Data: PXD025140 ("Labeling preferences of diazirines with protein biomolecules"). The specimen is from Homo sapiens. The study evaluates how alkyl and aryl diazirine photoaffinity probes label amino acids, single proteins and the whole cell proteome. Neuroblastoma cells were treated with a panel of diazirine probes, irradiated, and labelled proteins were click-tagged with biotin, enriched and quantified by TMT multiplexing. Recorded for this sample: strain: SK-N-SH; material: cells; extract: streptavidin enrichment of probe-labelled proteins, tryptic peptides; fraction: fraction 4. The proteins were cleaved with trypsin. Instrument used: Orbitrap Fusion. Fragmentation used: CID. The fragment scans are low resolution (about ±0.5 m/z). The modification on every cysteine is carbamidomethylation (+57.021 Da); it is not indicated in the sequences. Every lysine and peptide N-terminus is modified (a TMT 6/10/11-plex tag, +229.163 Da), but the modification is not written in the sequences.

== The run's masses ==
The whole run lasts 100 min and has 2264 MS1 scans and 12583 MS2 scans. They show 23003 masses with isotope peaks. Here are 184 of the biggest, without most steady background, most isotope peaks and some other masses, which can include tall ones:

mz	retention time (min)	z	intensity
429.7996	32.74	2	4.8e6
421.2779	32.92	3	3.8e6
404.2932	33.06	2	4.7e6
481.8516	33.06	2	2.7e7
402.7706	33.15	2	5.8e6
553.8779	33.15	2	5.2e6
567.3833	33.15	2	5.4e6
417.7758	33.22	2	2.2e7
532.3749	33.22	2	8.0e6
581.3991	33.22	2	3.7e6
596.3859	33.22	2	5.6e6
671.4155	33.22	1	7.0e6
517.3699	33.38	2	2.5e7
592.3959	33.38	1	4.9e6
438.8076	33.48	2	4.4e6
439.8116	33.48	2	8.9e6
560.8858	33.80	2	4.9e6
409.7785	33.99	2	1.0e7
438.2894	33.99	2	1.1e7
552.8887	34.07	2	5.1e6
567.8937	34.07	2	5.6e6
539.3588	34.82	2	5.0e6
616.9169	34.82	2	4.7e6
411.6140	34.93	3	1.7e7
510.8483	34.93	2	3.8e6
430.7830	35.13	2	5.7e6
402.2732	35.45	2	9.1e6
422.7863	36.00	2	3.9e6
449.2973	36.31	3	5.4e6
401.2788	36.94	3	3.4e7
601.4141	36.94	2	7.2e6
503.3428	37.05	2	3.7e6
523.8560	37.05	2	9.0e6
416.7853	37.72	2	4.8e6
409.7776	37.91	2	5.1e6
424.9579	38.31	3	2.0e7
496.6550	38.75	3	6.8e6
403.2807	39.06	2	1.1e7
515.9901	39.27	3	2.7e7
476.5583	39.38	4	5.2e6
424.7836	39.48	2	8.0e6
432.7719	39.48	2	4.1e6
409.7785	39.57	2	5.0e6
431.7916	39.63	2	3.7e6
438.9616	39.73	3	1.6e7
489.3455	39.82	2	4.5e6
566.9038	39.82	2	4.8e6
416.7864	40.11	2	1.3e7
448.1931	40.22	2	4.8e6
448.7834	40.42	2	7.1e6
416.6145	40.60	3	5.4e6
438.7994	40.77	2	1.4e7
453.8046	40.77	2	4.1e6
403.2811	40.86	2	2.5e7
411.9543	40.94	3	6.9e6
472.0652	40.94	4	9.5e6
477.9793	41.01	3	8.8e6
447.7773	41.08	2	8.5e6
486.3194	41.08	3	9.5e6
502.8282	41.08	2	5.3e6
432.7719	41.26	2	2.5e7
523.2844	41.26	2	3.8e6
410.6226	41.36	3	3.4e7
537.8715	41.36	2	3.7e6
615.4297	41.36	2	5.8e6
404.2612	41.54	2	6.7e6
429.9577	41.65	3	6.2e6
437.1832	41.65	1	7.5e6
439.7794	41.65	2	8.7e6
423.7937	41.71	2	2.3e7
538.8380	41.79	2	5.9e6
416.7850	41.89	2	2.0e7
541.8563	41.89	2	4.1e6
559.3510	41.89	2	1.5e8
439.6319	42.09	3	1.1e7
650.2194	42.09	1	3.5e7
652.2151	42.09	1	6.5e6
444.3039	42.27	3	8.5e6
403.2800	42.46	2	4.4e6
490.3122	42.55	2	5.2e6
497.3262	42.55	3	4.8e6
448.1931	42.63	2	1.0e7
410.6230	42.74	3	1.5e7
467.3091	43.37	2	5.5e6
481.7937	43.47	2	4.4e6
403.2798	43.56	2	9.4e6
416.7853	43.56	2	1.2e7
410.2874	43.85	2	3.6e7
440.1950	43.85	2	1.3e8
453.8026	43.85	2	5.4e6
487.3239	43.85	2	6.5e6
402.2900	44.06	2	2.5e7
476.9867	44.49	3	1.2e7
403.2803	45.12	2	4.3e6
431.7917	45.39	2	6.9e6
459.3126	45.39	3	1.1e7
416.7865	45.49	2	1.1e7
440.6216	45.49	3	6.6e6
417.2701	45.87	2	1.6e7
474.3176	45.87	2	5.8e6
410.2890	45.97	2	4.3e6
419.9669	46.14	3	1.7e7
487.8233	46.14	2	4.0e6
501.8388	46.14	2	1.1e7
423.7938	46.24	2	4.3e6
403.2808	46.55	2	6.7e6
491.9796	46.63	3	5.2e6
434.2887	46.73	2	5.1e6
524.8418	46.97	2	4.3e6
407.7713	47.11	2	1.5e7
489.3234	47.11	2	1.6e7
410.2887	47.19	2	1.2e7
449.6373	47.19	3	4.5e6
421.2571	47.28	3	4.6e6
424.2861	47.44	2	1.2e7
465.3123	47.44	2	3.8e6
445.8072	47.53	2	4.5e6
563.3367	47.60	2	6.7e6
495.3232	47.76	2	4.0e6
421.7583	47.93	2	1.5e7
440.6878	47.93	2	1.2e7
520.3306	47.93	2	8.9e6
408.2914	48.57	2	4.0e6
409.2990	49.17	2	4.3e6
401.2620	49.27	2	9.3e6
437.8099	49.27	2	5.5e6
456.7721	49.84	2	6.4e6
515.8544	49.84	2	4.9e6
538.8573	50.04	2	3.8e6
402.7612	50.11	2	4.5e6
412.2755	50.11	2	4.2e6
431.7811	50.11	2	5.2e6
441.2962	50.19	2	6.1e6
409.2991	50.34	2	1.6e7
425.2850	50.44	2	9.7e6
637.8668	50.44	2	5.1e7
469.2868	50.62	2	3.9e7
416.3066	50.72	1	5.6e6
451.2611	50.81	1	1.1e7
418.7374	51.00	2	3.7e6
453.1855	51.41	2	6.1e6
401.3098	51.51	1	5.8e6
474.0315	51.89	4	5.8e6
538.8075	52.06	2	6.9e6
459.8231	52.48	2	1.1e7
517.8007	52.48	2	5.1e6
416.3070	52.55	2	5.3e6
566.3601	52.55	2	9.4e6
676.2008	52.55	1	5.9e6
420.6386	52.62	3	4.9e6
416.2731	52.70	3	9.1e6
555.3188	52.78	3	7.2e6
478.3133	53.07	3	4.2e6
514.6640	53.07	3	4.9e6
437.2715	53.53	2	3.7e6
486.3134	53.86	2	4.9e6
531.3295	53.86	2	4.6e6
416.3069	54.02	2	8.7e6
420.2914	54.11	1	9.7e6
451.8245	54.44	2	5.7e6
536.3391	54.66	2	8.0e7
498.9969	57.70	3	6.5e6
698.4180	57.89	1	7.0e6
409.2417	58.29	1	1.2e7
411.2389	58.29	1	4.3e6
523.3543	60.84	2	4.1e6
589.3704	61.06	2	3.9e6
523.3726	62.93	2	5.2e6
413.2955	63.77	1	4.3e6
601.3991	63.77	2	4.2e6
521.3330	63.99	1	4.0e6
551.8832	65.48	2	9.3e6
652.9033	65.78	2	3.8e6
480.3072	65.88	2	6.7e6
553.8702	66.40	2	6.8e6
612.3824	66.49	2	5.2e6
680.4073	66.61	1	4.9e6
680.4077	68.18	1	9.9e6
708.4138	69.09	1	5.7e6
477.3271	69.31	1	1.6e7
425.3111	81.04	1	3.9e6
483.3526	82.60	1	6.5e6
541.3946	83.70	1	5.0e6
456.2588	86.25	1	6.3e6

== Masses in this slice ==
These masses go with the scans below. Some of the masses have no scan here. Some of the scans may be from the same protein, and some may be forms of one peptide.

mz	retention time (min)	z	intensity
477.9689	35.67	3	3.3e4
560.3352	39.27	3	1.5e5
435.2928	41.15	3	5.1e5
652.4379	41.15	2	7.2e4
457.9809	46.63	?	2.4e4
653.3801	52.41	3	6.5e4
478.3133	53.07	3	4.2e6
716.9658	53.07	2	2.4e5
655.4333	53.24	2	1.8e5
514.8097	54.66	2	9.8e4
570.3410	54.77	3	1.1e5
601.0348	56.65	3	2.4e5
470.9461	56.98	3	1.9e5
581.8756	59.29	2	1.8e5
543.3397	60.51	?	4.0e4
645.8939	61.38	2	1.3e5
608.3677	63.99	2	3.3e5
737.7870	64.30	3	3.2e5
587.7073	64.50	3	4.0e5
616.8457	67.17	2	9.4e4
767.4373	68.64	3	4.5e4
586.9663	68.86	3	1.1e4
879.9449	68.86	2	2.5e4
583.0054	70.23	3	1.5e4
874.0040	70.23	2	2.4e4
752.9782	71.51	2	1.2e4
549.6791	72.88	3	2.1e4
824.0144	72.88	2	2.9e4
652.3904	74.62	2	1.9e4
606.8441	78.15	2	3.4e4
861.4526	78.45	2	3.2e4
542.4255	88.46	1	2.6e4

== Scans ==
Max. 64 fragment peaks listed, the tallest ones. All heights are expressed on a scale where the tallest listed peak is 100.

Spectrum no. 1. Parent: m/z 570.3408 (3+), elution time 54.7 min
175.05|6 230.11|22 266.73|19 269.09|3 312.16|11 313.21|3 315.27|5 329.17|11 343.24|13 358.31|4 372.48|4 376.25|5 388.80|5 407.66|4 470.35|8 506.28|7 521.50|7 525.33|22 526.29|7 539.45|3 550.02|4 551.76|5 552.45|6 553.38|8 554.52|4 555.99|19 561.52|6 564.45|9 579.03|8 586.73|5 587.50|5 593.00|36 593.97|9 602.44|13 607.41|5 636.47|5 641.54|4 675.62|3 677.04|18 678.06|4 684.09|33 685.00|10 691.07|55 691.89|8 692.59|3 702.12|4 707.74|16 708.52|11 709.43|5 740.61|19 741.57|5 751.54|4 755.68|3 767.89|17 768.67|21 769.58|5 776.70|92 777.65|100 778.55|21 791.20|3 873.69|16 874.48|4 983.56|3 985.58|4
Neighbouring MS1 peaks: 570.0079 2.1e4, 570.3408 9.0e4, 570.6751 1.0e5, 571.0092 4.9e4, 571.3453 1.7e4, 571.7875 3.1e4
Peaks accounted for: 175.05 (y1), 329.17 (y3), 525.33 (y5), 470.35 (y7^2), 551.76 (y8^2), 602.44 (y9^2), 684.09 (y10^2), 343.24 (b1), 506.28 (b2), 607.41 (b3), 593.00 (b6^2), 641.54 (b7^2), 691.07 (b8^2), 767.89 (b10^2), 312.16 (y3-17), 315.27 (a1), 564.45 (prec-18^3), 526.29 (y5 M+1)
Proposed sequence: LYTYGKPVPGR (prob. 0.99)
From: Alpha-2-macroglobulin (A2M, Q7SIH1, Bos taurus), a common contaminant

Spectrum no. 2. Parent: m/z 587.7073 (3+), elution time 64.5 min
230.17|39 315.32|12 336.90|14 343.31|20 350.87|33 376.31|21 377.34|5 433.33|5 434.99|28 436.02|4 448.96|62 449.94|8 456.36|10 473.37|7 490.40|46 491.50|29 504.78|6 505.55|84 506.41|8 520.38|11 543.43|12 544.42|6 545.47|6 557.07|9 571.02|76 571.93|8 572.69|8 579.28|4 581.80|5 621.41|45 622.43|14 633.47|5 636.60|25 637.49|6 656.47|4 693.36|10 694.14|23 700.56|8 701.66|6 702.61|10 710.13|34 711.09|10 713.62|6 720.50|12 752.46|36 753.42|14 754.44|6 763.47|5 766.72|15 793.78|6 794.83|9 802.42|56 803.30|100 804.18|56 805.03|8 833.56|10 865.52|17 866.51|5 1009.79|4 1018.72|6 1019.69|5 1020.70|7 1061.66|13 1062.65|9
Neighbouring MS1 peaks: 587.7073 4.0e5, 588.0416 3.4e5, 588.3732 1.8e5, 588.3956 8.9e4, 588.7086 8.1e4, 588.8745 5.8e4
Peaks accounted for: 376.31 (y1), 490.40 (y2), 621.41 (y3), 752.46 (y4), 865.52 (y5), 433.33 (y5^2), 1061.66 (y7), 710.13 (y8^2), 343.31 (b1), 700.56 (b2), 350.87 (b2^2), 448.96 (b4^2), 1009.79 (b5), 505.55 (b5^2), 571.02 (b6^2), 636.60 (b7^2), 693.36 (b8^2), 473.37 (y2-17), 315.32 (a1), 581.80 (prec-18^3), 377.34 (y1 M+1), 622.43 (y3 M+1), 753.42 (y4 M+1), 866.51 (y5 M+1), 1062.65 (y7 M+1)
Proposed sequence: IKPVLMMNK (prob. 0.99)
From: Elongation factor 2 (EEF2, P13639)

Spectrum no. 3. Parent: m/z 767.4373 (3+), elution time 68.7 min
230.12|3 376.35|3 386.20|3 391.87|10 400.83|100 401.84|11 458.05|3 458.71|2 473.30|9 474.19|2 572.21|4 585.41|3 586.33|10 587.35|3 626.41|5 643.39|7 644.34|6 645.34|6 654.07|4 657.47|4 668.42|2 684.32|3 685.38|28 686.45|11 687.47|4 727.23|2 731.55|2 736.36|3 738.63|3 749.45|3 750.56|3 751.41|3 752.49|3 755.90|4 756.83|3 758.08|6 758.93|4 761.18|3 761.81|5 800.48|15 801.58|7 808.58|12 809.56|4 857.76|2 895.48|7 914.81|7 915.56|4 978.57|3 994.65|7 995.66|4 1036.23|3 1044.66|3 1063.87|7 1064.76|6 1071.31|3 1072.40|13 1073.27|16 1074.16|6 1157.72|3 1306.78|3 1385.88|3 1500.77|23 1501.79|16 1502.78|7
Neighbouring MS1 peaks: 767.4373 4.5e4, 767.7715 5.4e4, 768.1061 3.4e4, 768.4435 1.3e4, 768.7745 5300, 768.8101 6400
Peaks accounted for: 800.48 (y5), 400.83 (y5^2), 915.56 (y6), 1044.66 (y7), 1306.78 (y9), 654.07 (y9^2), 808.58 (y12^2), 473.30 (b2), 586.33 (b3), 685.38 (b4), 895.48 (b6), 994.65 (b7), 1157.72 (b8), 1385.88 (b10), 1500.77 (b11), 668.42 (b4-17), 391.87 (b5^2 or y5-18^2), 474.19 (b2 M+1), 587.35 (b3 M+1), 686.45 (b4 M+1), 801.58 (y5 M+1), 995.66 (b7 M+1), 1501.79 (b11 M+1)
Proposed sequence: NELVPLVYVEDPKGNR (prob. 0.99)
From: Alpha-2-macroglobulin (A2M, Q7SIH1, Bos taurus), a common contaminant

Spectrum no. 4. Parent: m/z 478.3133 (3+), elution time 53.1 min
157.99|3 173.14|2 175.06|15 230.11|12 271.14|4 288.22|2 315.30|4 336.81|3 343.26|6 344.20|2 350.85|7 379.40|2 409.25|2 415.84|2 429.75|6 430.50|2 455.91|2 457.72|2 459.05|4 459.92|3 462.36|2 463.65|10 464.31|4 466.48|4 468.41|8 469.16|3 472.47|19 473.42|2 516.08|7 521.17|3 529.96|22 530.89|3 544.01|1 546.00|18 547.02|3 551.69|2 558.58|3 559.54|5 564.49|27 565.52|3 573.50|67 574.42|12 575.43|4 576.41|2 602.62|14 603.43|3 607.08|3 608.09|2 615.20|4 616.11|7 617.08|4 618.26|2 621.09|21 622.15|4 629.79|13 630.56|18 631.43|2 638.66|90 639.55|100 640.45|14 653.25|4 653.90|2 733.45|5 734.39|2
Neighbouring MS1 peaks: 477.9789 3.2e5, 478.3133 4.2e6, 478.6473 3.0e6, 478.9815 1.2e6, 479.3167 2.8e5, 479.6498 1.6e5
Peaks accounted for: 175.06 (y1), 733.45 (y7), 546.00 (y8^2), 343.26 (b1), 529.96 (b6^2), 573.50 (b7^2), 629.79 (b8^2), 564.49 (b7-18^2), 621.09 (b8-18^2), 315.30 (a1), 472.47 (prec-18^3), 734.39 (y7 M+1)
Proposed sequence: IKGTSLSIR (prob. 0.99)
From: Alpha-2-macroglobulin (A2M, Q7SIH1, Bos taurus), a common contaminant

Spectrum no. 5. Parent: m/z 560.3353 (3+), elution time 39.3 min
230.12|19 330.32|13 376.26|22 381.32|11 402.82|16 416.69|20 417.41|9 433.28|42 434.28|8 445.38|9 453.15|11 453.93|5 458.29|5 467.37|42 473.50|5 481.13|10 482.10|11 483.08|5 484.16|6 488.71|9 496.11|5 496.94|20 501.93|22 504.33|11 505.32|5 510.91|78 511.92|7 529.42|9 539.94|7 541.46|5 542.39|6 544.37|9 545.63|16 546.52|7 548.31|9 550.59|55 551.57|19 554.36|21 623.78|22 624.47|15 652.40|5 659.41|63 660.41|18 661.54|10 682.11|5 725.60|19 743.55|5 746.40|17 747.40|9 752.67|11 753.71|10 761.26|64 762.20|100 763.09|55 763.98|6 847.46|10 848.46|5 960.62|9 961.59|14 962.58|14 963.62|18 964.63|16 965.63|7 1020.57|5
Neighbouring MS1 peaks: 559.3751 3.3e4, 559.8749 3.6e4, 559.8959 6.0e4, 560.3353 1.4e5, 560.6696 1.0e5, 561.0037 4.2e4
Peaks accounted for: 376.26 (y1), 433.28 (y2), 659.41 (y4), 330.32 (y4^2), 746.40 (y5), 847.46 (y6), 682.11 (y9^2), 381.32 (b3^2), 416.69 (b4^2), 467.37 (b5^2), 1020.57 (b6), 510.91 (b6^2), 623.78 (b8^2), 652.40 (b9^2), 743.55 (b3-18), 458.29 (b5-18^2), 501.93 (b6-18^2), 550.59 (b7-18^2), 554.36 (prec-18^3), 434.28 (y2 M+1), 660.41 (y4 M+1), 747.40 (y5 M+1), 848.46 (y6 M+1)
Proposed sequence: SKSATSPEGK (prob. 0.99)
From: Elongation factor 2 (EEF2, P13639)

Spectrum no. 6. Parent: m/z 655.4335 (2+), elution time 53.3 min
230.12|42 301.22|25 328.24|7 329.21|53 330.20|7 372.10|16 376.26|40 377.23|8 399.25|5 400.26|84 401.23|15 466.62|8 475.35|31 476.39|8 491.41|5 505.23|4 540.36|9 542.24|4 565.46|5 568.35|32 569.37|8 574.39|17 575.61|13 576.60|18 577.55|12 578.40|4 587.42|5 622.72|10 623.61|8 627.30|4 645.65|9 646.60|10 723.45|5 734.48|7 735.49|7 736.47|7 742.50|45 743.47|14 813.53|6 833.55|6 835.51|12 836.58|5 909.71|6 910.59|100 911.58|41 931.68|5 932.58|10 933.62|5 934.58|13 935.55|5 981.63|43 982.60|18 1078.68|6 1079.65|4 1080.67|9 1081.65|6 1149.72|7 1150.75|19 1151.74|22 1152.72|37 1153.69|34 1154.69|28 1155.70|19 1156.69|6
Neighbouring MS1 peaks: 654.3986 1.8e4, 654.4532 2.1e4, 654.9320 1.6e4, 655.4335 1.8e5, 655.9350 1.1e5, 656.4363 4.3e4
Peaks accounted for: 376.26 (y1), 475.35 (y2), 574.39 (y3), 742.50 (y5), 813.53 (y6), 910.59 (y7), 981.63 (y8), 491.41 (y8^2), 329.21 (b1), 400.26 (b2), 568.35 (b4), 736.47 (b6), 835.51 (b7), 934.58 (b8), 301.22 (a1), 540.36 (a4), 646.60 (prec-18^2), 377.23 (y1 M+1), 401.23 (b2 M+1), 476.39 (y2 M+1), 569.37 (b4 M+1), 743.47 (y5 M+1), 836.58 (b7 M+1), 911.58 (y7 M+1), 935.55 (b8 M+1), 982.60 (y8 M+1)
Proposed sequence: VAPAPAVVK (prob. 0.99)
From: Large ribosomal subunit protein eL8 (RPL7A, P62424)

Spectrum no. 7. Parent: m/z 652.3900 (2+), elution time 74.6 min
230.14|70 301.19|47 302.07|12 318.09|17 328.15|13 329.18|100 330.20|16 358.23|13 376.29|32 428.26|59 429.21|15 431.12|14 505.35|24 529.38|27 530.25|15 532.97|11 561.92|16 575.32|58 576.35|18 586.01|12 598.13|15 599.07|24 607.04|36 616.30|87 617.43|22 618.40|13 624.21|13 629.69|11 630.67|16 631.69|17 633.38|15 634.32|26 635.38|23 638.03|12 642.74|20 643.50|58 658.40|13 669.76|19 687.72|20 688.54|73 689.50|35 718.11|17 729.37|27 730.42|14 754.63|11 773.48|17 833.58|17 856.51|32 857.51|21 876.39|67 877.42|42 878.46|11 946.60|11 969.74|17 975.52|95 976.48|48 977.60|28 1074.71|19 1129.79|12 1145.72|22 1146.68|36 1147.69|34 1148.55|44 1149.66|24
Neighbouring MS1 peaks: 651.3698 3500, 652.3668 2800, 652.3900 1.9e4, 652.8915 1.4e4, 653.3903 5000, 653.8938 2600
Peaks accounted for: 616.30 (y5), 729.37 (y6), 876.39 (y7), 975.52 (y8), 329.18 (b1), 428.26 (b2), 575.32 (b3), 688.54 (b4), 856.51 (b6), 969.74 (b7), 318.09 (y2-17), 301.19 (a1), 643.50 (prec-18^2), 429.21 (b2 M+1), 576.35 (b3 M+1), 617.43 (y5 M+1), 689.50 (b4 M+1), 730.42 (y6 M+1), 857.51 (b6 M+1), 877.42 (y7 M+1), 976.48 (y8 M+1)
Proposed sequence: VVFLPALCR (prob. 0.99)
From: Large ribosomal subunit protein eL8 (RPL7A, P62424)

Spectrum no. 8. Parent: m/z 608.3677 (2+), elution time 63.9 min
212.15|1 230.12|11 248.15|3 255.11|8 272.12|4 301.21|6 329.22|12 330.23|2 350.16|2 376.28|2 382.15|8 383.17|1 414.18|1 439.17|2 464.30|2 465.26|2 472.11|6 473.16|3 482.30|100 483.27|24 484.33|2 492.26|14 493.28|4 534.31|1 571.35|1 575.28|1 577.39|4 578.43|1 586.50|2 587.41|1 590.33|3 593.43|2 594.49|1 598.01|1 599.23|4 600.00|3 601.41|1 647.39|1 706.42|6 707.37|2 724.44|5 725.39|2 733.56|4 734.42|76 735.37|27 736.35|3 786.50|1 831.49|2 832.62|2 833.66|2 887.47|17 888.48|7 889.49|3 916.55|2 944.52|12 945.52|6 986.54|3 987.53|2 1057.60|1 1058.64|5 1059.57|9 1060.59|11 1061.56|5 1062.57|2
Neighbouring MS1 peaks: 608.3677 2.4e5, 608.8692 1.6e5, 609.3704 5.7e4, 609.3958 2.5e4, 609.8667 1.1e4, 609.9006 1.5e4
Peaks accounted for: 272.12 (y2), 482.30 (y4), 724.44 (y6), 887.47 (y7), 329.22 (b1), 492.26 (b2), 734.42 (b4), 831.49 (b5), 944.52 (b6), 255.11 (y2-17), 593.43 (y5-18), 301.21 (a1), 577.39 (a3), 483.27 (y4 M+1), 493.28 (b2 M+1), 725.39 (y6 M+1), 735.37 (b4 M+1), 888.48 (y7 M+1), 945.52 (b6 M+1)
Proposed sequence: VYLEPLPR (prob. 0.99)
From: Alpha-2-macroglobulin (A2M, Q7SIH1, Bos taurus), a common contaminant

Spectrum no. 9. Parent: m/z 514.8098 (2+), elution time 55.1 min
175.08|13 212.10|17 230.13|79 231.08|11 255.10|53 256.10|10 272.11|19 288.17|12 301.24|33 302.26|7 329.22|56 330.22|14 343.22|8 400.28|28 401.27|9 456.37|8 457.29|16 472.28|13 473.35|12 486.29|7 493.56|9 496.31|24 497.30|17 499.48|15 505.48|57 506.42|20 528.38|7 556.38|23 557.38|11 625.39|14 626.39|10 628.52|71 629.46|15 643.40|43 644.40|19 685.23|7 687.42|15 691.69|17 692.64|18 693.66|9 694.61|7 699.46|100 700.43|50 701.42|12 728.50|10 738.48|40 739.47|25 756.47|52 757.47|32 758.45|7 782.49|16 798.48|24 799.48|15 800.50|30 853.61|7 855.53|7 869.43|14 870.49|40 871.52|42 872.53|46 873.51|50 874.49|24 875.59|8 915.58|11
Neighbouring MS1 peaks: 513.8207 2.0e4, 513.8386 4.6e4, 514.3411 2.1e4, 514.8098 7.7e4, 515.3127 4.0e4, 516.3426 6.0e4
Peaks accounted for: 175.08 (y1), 272.11 (y2), 329.22 (y3), 400.28 (y4), 556.38 (y5), 728.50 (y7), 301.24 (b1), 473.35 (b3), 456.37 (b3-17), 505.48 (prec-18^2), 401.27 (y4 M+1), 557.38 (y5 M+1)
Proposed sequence: AATRAGPR (prob. 0.75)
From: Aldehyde dehydrogenase family 16 member A1 (ALDH16A1, Q8IZ83), if the peptide is right

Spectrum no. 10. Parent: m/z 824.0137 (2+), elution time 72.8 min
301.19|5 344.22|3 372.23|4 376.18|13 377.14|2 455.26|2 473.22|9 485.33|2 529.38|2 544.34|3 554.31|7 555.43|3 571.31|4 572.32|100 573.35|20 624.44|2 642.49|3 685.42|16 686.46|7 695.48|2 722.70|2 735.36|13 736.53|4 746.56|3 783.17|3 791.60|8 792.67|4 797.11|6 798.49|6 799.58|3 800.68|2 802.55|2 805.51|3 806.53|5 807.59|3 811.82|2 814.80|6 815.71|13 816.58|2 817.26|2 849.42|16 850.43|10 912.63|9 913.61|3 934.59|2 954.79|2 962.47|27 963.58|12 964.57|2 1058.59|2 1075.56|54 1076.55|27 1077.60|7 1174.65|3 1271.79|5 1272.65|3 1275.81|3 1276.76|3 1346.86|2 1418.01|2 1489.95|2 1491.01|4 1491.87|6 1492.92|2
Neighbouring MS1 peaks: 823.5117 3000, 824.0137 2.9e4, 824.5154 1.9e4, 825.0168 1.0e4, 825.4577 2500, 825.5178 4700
Peaks accounted for: 376.18 (y1), 685.42 (y4), 798.49 (y5), 912.63 (y6), 1075.56 (y7), 1174.65 (y8), 1275.81 (y9), 1346.86 (y10), 301.19 (b1), 372.23 (b2), 473.22 (b3), 735.36 (b5), 849.42 (b6), 962.47 (b7), 1271.79 (b10), 455.26 (b3-18), 344.22 (a2), 544.34 (a4), 572.32 (y3 or b4), 815.71 (prec-17^2), 377.14 (y1 M+1), 686.46 (y4 M+1), 736.53 (b5 M+1), 799.58 (y5 M+1), 850.43 (b6 M+1), 913.61 (y6 M+1), 963.58 (b7 M+1), 1076.55 (y7 M+1), 1272.65 (b10 M+1)
Proposed sequence: AATVYNLLPVK (prob. 0.99)
From: Alpha-2-macroglobulin (A2M, Q7SIH1, Bos taurus), a common contaminant

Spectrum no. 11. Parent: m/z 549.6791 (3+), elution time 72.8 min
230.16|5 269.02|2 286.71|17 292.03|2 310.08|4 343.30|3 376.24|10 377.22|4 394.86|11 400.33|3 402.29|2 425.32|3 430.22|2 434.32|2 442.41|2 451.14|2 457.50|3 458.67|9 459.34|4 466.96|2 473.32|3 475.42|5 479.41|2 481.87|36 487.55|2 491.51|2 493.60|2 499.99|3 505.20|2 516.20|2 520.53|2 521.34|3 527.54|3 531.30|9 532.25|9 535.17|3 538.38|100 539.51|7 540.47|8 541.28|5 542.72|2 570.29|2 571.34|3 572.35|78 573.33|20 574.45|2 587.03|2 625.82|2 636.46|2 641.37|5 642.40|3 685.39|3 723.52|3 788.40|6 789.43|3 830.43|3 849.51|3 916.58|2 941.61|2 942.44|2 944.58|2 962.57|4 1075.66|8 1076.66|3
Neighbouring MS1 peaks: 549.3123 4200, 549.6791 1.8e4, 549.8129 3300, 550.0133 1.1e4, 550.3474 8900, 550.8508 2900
Same neutral mass as scan 10, in a different charge state and at about the same time. The peaks in common include scan 10's b3, b6, b7, y1 and y4.
Peaks accounted for: 376.24 (y1), 475.42 (y2), 685.39 (y4), 473.32 (b3), 849.51 (b6), 425.32 (b6^2), 962.57 (b7), 481.87 (b7^2), 587.03 (b9^2), 286.71 (y3^2 or b4^2), 538.38 (y7^2 or b8^2), 572.35 (y3 or b4), 377.22 (y1 M+1)
Proposed sequence: AATVYNLLPVK (prob. 0.99)
From: Alpha-2-macroglobulin (A2M, Q7SIH1, Bos taurus), a common contaminant

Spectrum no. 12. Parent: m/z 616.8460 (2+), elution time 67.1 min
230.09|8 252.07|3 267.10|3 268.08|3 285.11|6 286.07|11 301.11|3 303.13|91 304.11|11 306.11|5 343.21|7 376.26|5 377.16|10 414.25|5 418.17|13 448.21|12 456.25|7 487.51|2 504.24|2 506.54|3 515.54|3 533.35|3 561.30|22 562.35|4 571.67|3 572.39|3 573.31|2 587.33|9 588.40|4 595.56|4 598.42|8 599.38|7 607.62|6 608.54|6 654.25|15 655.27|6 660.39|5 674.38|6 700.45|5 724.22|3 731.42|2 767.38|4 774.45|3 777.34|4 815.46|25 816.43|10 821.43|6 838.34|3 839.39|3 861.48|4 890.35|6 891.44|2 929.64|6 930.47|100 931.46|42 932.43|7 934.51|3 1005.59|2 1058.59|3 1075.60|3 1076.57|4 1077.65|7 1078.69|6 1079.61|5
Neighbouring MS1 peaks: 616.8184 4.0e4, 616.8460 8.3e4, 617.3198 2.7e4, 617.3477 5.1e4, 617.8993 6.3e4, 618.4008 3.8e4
Peaks accounted for: 303.13 (y2), 418.17 (y3), 267.10 (y4^2), 777.34 (y6), 890.35 (y7), 343.21 (b1), 456.25 (b2), 587.33 (b3), 700.45 (b4), 815.46 (b5), 930.47 (b6), 1058.59 (b7), 285.11 (y2-18), 286.07 (y2-17), 588.40 (b3 M+1), 816.43 (b5 M+1), 891.44 (y7 M+1), 931.46 (b6 M+1)
Proposed sequence: LLMLDDQR (prob. 0.99)
From: Lysosomal acid glucosylceramidase (GBA1, P04062)

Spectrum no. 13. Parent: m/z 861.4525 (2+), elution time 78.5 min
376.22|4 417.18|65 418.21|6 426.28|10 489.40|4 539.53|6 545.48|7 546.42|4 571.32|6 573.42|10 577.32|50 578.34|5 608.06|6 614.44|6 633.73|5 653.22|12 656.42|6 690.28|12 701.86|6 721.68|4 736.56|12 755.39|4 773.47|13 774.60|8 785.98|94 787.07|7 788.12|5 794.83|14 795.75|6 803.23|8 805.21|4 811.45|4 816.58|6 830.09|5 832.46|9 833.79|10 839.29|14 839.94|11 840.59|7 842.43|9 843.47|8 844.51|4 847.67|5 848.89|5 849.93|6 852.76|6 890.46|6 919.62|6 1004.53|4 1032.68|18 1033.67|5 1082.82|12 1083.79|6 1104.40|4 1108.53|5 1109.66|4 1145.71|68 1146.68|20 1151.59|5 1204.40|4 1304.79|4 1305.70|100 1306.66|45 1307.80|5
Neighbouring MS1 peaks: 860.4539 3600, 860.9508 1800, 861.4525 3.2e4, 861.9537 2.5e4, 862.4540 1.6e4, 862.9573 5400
Peaks accounted for: 417.18 (y4), 577.32 (y5), 690.28 (y6), 890.46 (y8), 1151.59 (y10), 571.32 (b3), 832.46 (b5), 919.62 (b6), 1032.68 (b7), 1145.71 (b8), 1305.70 (b9), 418.21 (y4 M+1), 578.34 (y5 M+1), 1033.67 (b7 M+1), 1146.68 (b8 M+1), 1306.66 (b9 M+1)
Proposed sequence: EVIFNSLLCPSVD (prob. 0.99)
From: Alpha-2-macroglobulin (A2M, Q7SIH1, Bos taurus), a common contaminant

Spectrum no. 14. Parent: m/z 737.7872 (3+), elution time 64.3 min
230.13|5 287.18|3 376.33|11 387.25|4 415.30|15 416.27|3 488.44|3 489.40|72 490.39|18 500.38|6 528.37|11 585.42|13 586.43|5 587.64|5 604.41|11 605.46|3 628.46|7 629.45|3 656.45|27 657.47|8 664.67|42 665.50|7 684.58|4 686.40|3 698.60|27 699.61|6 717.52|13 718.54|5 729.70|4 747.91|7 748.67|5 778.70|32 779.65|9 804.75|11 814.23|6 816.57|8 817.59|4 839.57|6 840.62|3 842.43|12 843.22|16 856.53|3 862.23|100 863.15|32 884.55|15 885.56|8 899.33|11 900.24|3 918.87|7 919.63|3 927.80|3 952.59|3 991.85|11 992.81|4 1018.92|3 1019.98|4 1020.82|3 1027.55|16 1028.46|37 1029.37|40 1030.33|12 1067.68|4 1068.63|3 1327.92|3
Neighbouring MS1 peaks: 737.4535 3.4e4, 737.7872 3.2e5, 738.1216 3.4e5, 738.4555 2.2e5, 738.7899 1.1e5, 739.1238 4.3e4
Peaks accounted for: 376.33 (y1), 489.40 (y2), 604.41 (y3), 717.52 (y4), 816.57 (y5), 587.64 (y6^2), 1327.92 (y8), 664.67 (y8^2), 778.70 (y10^2), 814.23 (y11^2), 842.43 (y12^2), 899.33 (y13^2), 287.18 (b1), 415.30 (b2), 528.37 (b3), 585.42 (b4), 656.45 (b5), 884.55 (b7), 698.60 (b10^2), 747.91 (b11^2), 804.75 (b12^2), 862.23 (b13^2), 387.25 (a2), 500.38 (a3), 628.46 (a5), 416.27 (b2 M+1), 490.39 (y2 M+1), 605.46 (y3 M+1), 657.47 (b5 M+1), 718.54 (y4 M+1), 817.59 (y5 M+1), 885.56 (b7 M+1)
Proposed sequence: GQIGAPMPGKVIDIK (prob. 0.99)
From: Pyruvate carboxylase, mitochondrial (PC, P11498)

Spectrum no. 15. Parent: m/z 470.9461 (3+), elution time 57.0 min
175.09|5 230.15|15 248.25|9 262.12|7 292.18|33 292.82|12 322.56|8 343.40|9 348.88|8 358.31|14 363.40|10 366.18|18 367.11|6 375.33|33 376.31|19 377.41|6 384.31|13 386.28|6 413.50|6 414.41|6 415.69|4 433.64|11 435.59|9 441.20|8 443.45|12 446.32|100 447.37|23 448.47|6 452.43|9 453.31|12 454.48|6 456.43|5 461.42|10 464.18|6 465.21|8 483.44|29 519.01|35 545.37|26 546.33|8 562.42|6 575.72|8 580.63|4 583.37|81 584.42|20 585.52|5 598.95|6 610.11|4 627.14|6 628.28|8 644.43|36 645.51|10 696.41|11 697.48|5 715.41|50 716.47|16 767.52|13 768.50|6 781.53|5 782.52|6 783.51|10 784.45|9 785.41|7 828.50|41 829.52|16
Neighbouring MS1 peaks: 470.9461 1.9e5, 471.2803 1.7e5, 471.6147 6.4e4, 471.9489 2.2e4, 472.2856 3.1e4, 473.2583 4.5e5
Peaks accounted for: 175.09 (y1), 262.12 (y2), 375.33 (y3), 583.37 (y5), 292.18 (y5^2), 696.41 (y6), 348.88 (y6^2), 767.52 (y7), 384.31 (y7^2), 545.37 (b3), 644.43 (b4), 715.41 (b5), 828.50 (b6), 519.01 (b8^2), 575.72 (b9^2), 358.31 (b5^2 or y3-17), 446.32 (y4 or b2), 483.44 (y9^2 or b7^2), 546.33 (b3 M+1), 584.42 (y5 M+1), 645.51 (b4 M+1), 716.47 (b5 M+1), 768.50 (y7 M+1), 829.52 (b6 M+1)
Proposed sequence: DTVVALHALSR (prob. 0.99)
From: Alpha-2-macroglobulin (A2M, Q7SIH1, Bos taurus), a common contaminant

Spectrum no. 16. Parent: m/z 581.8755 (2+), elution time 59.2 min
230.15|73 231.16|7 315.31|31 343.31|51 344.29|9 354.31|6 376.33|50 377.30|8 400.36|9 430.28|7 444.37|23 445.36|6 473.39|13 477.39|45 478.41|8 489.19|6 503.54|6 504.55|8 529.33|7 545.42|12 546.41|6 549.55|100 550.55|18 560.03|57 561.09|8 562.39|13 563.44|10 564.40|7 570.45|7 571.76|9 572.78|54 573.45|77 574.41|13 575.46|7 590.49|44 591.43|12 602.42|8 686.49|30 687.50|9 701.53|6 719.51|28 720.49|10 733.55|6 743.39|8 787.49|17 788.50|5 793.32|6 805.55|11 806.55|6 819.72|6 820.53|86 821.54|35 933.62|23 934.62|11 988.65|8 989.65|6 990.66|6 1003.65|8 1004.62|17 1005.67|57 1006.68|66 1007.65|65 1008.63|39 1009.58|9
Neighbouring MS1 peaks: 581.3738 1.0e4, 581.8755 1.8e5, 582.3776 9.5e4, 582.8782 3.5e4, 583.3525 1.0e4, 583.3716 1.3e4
Peaks accounted for: none made
Proposed sequence: unidentified

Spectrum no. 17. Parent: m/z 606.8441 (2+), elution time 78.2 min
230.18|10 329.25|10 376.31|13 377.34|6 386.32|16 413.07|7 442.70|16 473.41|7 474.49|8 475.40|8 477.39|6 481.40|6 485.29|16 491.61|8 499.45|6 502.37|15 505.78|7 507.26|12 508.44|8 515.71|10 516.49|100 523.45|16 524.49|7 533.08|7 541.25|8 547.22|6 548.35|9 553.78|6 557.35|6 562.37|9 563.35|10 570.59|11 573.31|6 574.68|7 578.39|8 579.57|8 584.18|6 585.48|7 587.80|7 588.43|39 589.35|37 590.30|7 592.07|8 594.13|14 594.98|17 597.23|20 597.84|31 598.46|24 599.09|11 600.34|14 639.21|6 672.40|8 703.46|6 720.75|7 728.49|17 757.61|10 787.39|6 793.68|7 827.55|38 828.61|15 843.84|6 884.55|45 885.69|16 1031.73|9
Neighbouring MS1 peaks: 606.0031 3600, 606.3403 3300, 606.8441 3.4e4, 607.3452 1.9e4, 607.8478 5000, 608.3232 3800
Peaks accounted for: 329.25 (y2), 386.32 (y3), 485.29 (y4), 728.49 (b5), 827.55 (b6), 884.55 (b7), 1031.73 (b8), 597.84 (prec-18^2), 828.61 (b6 M+1), 885.69 (b7 M+1)
Proposed sequence: LNLGTVGFY (prob. 0.98)
From: Puromycin-sensitive aminopeptidase (NPEPPS, P55786)

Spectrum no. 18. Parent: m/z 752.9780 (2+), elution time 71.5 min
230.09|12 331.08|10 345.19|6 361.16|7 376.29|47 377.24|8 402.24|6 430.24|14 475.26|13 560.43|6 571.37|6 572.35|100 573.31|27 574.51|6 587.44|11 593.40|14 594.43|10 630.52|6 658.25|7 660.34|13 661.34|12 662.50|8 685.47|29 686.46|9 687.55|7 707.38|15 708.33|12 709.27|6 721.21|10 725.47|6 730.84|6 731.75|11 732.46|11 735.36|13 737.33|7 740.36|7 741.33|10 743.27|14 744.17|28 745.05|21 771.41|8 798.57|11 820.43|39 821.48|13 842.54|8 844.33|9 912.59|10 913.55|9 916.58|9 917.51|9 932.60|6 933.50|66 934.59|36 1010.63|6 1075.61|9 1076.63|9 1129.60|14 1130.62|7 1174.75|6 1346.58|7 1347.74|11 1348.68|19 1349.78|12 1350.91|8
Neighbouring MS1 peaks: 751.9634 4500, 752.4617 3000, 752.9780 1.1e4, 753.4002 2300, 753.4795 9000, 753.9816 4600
Relative to scan 10, this peptide measures about 142.07 Da lighter. The peaks in common include scan 10's y1, y4, y5, y6, y7 and y8. Moved by the same mass: scan 10's b3 to 331.08 (b1 here), b5 to 593.40 (b3 here), b6 to 707.38 (b4 here), b7 to 820.43 (b5 here), b10 to 1129.60 (b8 here).
Peaks accounted for: 376.29 (y1), 475.26 (y2), 572.35 (y3), 685.47 (y4), 798.57 (y5), 912.59 (y6), 1075.61 (y7), 1174.75 (y8), 331.08 (b1), 430.24 (b2), 593.40 (b3), 707.38 (b4), 820.43 (b5), 933.50 (b6), 1129.60 (b8), 916.58 (b6-17), 402.24 (a2), 744.17 (prec-18^2), 377.24 (y1 M+1), 573.31 (y3 M+1), 686.46 (y4 M+1), 821.48 (b5 M+1), 934.59 (b6 M+1), 1130.62 (b8 M+1)
Proposed sequence: TVYNLLPVK (prob. 0.99)
From: Alpha-2-macroglobulin (A2M, Q7SIH1, Bos taurus), a common contaminant

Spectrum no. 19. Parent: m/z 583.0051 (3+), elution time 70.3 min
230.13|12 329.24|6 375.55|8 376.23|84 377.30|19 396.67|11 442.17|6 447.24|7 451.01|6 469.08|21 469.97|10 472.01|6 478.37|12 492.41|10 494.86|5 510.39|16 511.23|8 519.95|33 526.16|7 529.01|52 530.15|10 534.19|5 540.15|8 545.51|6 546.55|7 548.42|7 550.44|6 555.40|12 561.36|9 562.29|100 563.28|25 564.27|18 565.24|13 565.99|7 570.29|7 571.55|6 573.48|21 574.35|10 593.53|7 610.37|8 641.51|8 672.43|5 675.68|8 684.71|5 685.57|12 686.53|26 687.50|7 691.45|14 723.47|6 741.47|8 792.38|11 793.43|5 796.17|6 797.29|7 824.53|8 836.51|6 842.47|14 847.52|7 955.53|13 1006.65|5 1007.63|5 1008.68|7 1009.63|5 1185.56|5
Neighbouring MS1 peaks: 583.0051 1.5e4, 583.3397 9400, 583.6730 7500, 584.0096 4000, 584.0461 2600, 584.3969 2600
Peaks accounted for: 376.23 (y1), 562.29 (y2), 691.45 (y3), 792.38 (y4), 396.67 (y4^2), 1006.65 (y6), 561.36 (y7^2), 329.24 (b1), 741.47 (b5), 842.47 (b6), 955.53 (b7), 478.37 (b7^2), 529.01 (b8^2), 1185.56 (b9), 593.53 (b9^2), 686.53 (b10^2), 723.47 (b5-18), 824.53 (b6-18), 519.95 (b8-18^2), 377.30 (y1 M+1), 563.28 (y2 M+1), 793.43 (y4 M+1)
Proposed sequence: VTVPDTITEWK (prob. 0.99)
From: Alpha-2-macroglobulin (A2M, Q7SIH1, Bos taurus) (or a close relative), a common contaminant

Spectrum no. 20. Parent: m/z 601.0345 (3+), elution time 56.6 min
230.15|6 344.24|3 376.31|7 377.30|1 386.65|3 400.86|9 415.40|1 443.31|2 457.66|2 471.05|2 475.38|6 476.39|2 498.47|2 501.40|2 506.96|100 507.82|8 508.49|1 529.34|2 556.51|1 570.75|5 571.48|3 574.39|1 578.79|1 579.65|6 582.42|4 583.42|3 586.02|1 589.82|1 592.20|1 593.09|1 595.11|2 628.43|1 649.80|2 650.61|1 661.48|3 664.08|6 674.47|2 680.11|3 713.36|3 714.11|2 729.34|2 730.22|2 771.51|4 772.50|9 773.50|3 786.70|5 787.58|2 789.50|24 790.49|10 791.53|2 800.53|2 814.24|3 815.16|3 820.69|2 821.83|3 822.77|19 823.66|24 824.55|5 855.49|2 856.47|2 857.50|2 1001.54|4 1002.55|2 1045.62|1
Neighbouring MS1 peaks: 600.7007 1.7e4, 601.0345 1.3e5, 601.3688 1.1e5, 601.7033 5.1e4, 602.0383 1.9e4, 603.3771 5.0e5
Peaks accounted for: 376.31 (y1), 475.38 (y2), 661.48 (y3), 789.50 (y4), 1001.54 (y6), 501.40 (y6^2), 680.11 (y7^2), 344.24 (b1), 443.31 (b2), 400.86 (b3^2), 506.96 (b5^2), 664.08 (b7^2), 713.36 (b8^2), 772.50 (y4-17 or a3), 377.30 (y1 M+1), 476.39 (y2 M+1), 790.49 (y4 M+1), 1002.55 (y6 M+1)
Proposed sequence: NVKPDQWVK (prob. 0.99)
From: Puromycin-sensitive aminopeptidase (NPEPPS, P55786)

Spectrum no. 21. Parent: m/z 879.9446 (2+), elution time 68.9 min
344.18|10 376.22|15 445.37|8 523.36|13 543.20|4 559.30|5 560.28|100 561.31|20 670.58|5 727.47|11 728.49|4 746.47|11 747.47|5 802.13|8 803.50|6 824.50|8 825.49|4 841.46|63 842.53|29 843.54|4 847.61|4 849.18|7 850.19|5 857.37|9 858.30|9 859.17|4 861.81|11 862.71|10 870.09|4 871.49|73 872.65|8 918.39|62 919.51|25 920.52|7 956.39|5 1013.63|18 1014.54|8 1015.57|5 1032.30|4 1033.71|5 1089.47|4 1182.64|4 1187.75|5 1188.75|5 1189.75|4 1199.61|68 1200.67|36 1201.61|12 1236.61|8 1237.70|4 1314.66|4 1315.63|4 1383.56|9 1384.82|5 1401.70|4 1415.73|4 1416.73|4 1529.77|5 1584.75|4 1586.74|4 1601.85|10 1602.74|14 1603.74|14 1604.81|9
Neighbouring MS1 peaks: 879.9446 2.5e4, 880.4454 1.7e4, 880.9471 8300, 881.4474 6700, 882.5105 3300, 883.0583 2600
Peaks accounted for: 376.22 (y1), 523.36 (y2), 670.58 (y3), 727.47 (y4), 841.46 (y5), 956.39 (y6), 1013.63 (y7), 1199.61 (y8), 1314.66 (y9), 1415.73 (y10), 344.18 (b1), 445.37 (b2), 560.28 (b3), 746.47 (b4), 803.50 (b5), 918.39 (b6), 1032.30 (b7), 1089.47 (b8), 1236.61 (b9), 1383.56 (b10), 824.50 (y5-17), 1182.64 (y8-17), 543.20 (b3-17), 561.31 (b3 M+1), 747.47 (b4 M+1), 825.49 (y5-17 M+1), 842.53 (y5 M+1), 919.51 (b6 M+1), 1200.67 (y8 M+1), 1237.70 (b9 M+1), 1315.63 (y9 M+1), 1416.73 (y10 M+1)
Proposed sequence: NTDWGDNGFFK (prob. 0.99)
From: Cathepsin B (CTSB, P07858)

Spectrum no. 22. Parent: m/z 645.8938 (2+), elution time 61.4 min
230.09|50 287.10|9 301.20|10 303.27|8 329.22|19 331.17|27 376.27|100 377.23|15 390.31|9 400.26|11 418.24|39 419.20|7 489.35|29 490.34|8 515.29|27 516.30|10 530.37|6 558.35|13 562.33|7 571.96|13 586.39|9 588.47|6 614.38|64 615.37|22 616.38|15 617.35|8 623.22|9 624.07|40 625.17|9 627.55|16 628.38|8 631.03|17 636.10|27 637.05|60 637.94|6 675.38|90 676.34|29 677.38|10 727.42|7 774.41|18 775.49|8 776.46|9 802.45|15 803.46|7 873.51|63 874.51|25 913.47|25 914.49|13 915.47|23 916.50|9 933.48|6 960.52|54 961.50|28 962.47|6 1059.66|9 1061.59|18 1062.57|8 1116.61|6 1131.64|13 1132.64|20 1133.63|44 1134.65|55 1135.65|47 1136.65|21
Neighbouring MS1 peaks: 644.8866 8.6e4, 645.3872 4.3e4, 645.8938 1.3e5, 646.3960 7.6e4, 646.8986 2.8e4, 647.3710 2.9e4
Peaks accounted for: 376.27 (y1), 489.35 (y2), 675.38 (y3), 776.46 (y4), 873.51 (y5), 960.52 (y6), 331.17 (b1), 418.24 (b2), 515.29 (b3), 802.45 (b5), 915.47 (b6), 400.26 (b2-18), 303.27 (a1), 390.31 (a2), 588.47 (a4), 774.41 (a5), 637.05 (prec-18^2), 377.23 (y1 M+1), 419.20 (b2 M+1), 490.34 (y2 M+1), 516.30 (b3 M+1), 676.34 (y3 M+1), 803.46 (b5 M+1), 874.51 (y5 M+1), 916.50 (b6 M+1), 961.50 (y6 M+1)
Proposed sequence: TSPTWLK (prob. 0.99)
From: Lysosomal acid glucosylceramidase (GBA1, P04062)

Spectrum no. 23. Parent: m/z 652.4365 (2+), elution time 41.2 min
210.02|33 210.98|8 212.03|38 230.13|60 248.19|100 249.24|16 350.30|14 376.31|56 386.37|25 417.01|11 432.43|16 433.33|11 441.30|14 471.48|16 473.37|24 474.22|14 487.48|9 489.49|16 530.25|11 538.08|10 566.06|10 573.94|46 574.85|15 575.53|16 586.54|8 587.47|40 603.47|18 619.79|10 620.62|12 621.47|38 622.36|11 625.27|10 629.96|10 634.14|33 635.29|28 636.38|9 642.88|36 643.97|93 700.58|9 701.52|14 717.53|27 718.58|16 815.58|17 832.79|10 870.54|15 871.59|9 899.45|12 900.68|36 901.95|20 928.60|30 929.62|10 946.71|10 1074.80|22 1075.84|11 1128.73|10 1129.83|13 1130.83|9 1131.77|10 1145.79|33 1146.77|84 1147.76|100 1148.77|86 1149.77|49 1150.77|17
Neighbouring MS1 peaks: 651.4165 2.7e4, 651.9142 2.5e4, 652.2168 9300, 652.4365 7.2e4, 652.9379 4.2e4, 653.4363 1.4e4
Peaks accounted for: 376.31 (y1), 433.33 (y2), 603.47 (y4), 717.53 (y6), 587.47 (b1), 701.52 (b3), 928.60 (b6), 473.37 (y3-17), 718.58 (y6 M+1), 929.62 (b6 M+1)
Proposed sequence: KGGLGGK (prob. 0.85); alternatively GGKGLGK (prob. 0.05)
From: Ribosome biogenesis regulatory protein homolog (RRS1, Q15050)

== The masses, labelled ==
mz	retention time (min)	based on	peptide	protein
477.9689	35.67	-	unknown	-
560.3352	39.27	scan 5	SKSATSPEGK	EEF2
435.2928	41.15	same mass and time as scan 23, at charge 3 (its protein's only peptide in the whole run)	KGGLGGK	RRS1 (rests on one peptide)
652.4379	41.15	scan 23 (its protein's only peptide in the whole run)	KGGLGGK	RRS1 (rests on one peptide)
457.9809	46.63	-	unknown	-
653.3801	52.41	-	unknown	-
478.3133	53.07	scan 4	IKGTSLSIR	A2M of Bos taurus, a contaminant
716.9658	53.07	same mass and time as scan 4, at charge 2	IKGTSLSIR	A2M of Bos taurus, a contaminant
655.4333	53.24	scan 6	VAPAPAVVK	RPL7A
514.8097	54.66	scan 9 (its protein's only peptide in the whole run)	AATRAGPR (uncertain)	ALDH16A1, if the peptide is right (rests on one peptide)
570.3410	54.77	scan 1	LYTYGKPVPGR	A2M of Bos taurus, a contaminant
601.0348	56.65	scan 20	NVKPDQWVK	NPEPPS
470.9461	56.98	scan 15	DTVVALHALSR	A2M of Bos taurus, a contaminant
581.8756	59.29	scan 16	unknown	-
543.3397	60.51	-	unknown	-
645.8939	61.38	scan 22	TSPTWLK	GBA1
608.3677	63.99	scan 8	VYLEPLPR	A2M of Bos taurus, a contaminant
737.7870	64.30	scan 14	GQIGAPMPGKVIDIK	PC
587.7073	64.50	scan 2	IKPVLMMNK	EEF2
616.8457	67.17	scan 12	LLMLDDQR	GBA1
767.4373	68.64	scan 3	NELVPLVYVEDPKGNR	A2M of Bos taurus, a contaminant
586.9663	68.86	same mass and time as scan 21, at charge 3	NTDWGDNGFFK	CTSB
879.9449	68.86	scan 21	NTDWGDNGFFK	CTSB
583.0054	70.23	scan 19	VTVPDTITEWK	A2M of Bos taurus (or a close relative), a contaminant
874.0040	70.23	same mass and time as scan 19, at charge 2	VTVPDTITEWK	A2M of Bos taurus (or a close relative), a contaminant
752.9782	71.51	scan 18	TVYNLLPVK	A2M of Bos taurus, a contaminant
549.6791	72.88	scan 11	AATVYNLLPVK	A2M of Bos taurus, a contaminant
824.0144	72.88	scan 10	AATVYNLLPVK	A2M of Bos taurus, a contaminant
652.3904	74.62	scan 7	VVFLPALCR	RPL7A
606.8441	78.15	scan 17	LNLGTVGFY	NPEPPS
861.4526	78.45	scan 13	EVIFNSLLCPSVD	A2M of Bos taurus, a contaminant
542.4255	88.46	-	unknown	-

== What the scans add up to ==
- Scans 1, 3, 4, 8, 10, 11, 13, 15, 18 and 19: 9 peptides of Alpha-2-macroglobulin (A2M, Q7SIH1, Bos taurus), a common contaminant. These scans cover residues 159-174, 253-263, 414-422, 459-466, 615-625, 758-768, 914-926 and 1290-1300 of its 1510 residues. 1 of the peptides could also come from a close relative.
- Scans 2 and 5: 2 peptides of Elongation factor 2 (EEF2, P13639). These scans cover residues 151-159 and 274-283 of its 858 residues.
- Scans 6 and 7: 2 peptides of Large ribosomal subunit protein eL8 (RPL7A, P62424). These scans cover residues 12-20 and 167-175 of its 266 residues.
- Scans 12 and 22: 2 peptides of Lysosomal acid glucosylceramidase (GBA1, P04062). These scans cover residues 219-225 and 317-324 of its 536 residues.
- Scans 17 and 20: 2 peptides of Puromycin-sensitive aminopeptidase (NPEPPS, P55786). These scans cover residues 572-589 of its 919 residues.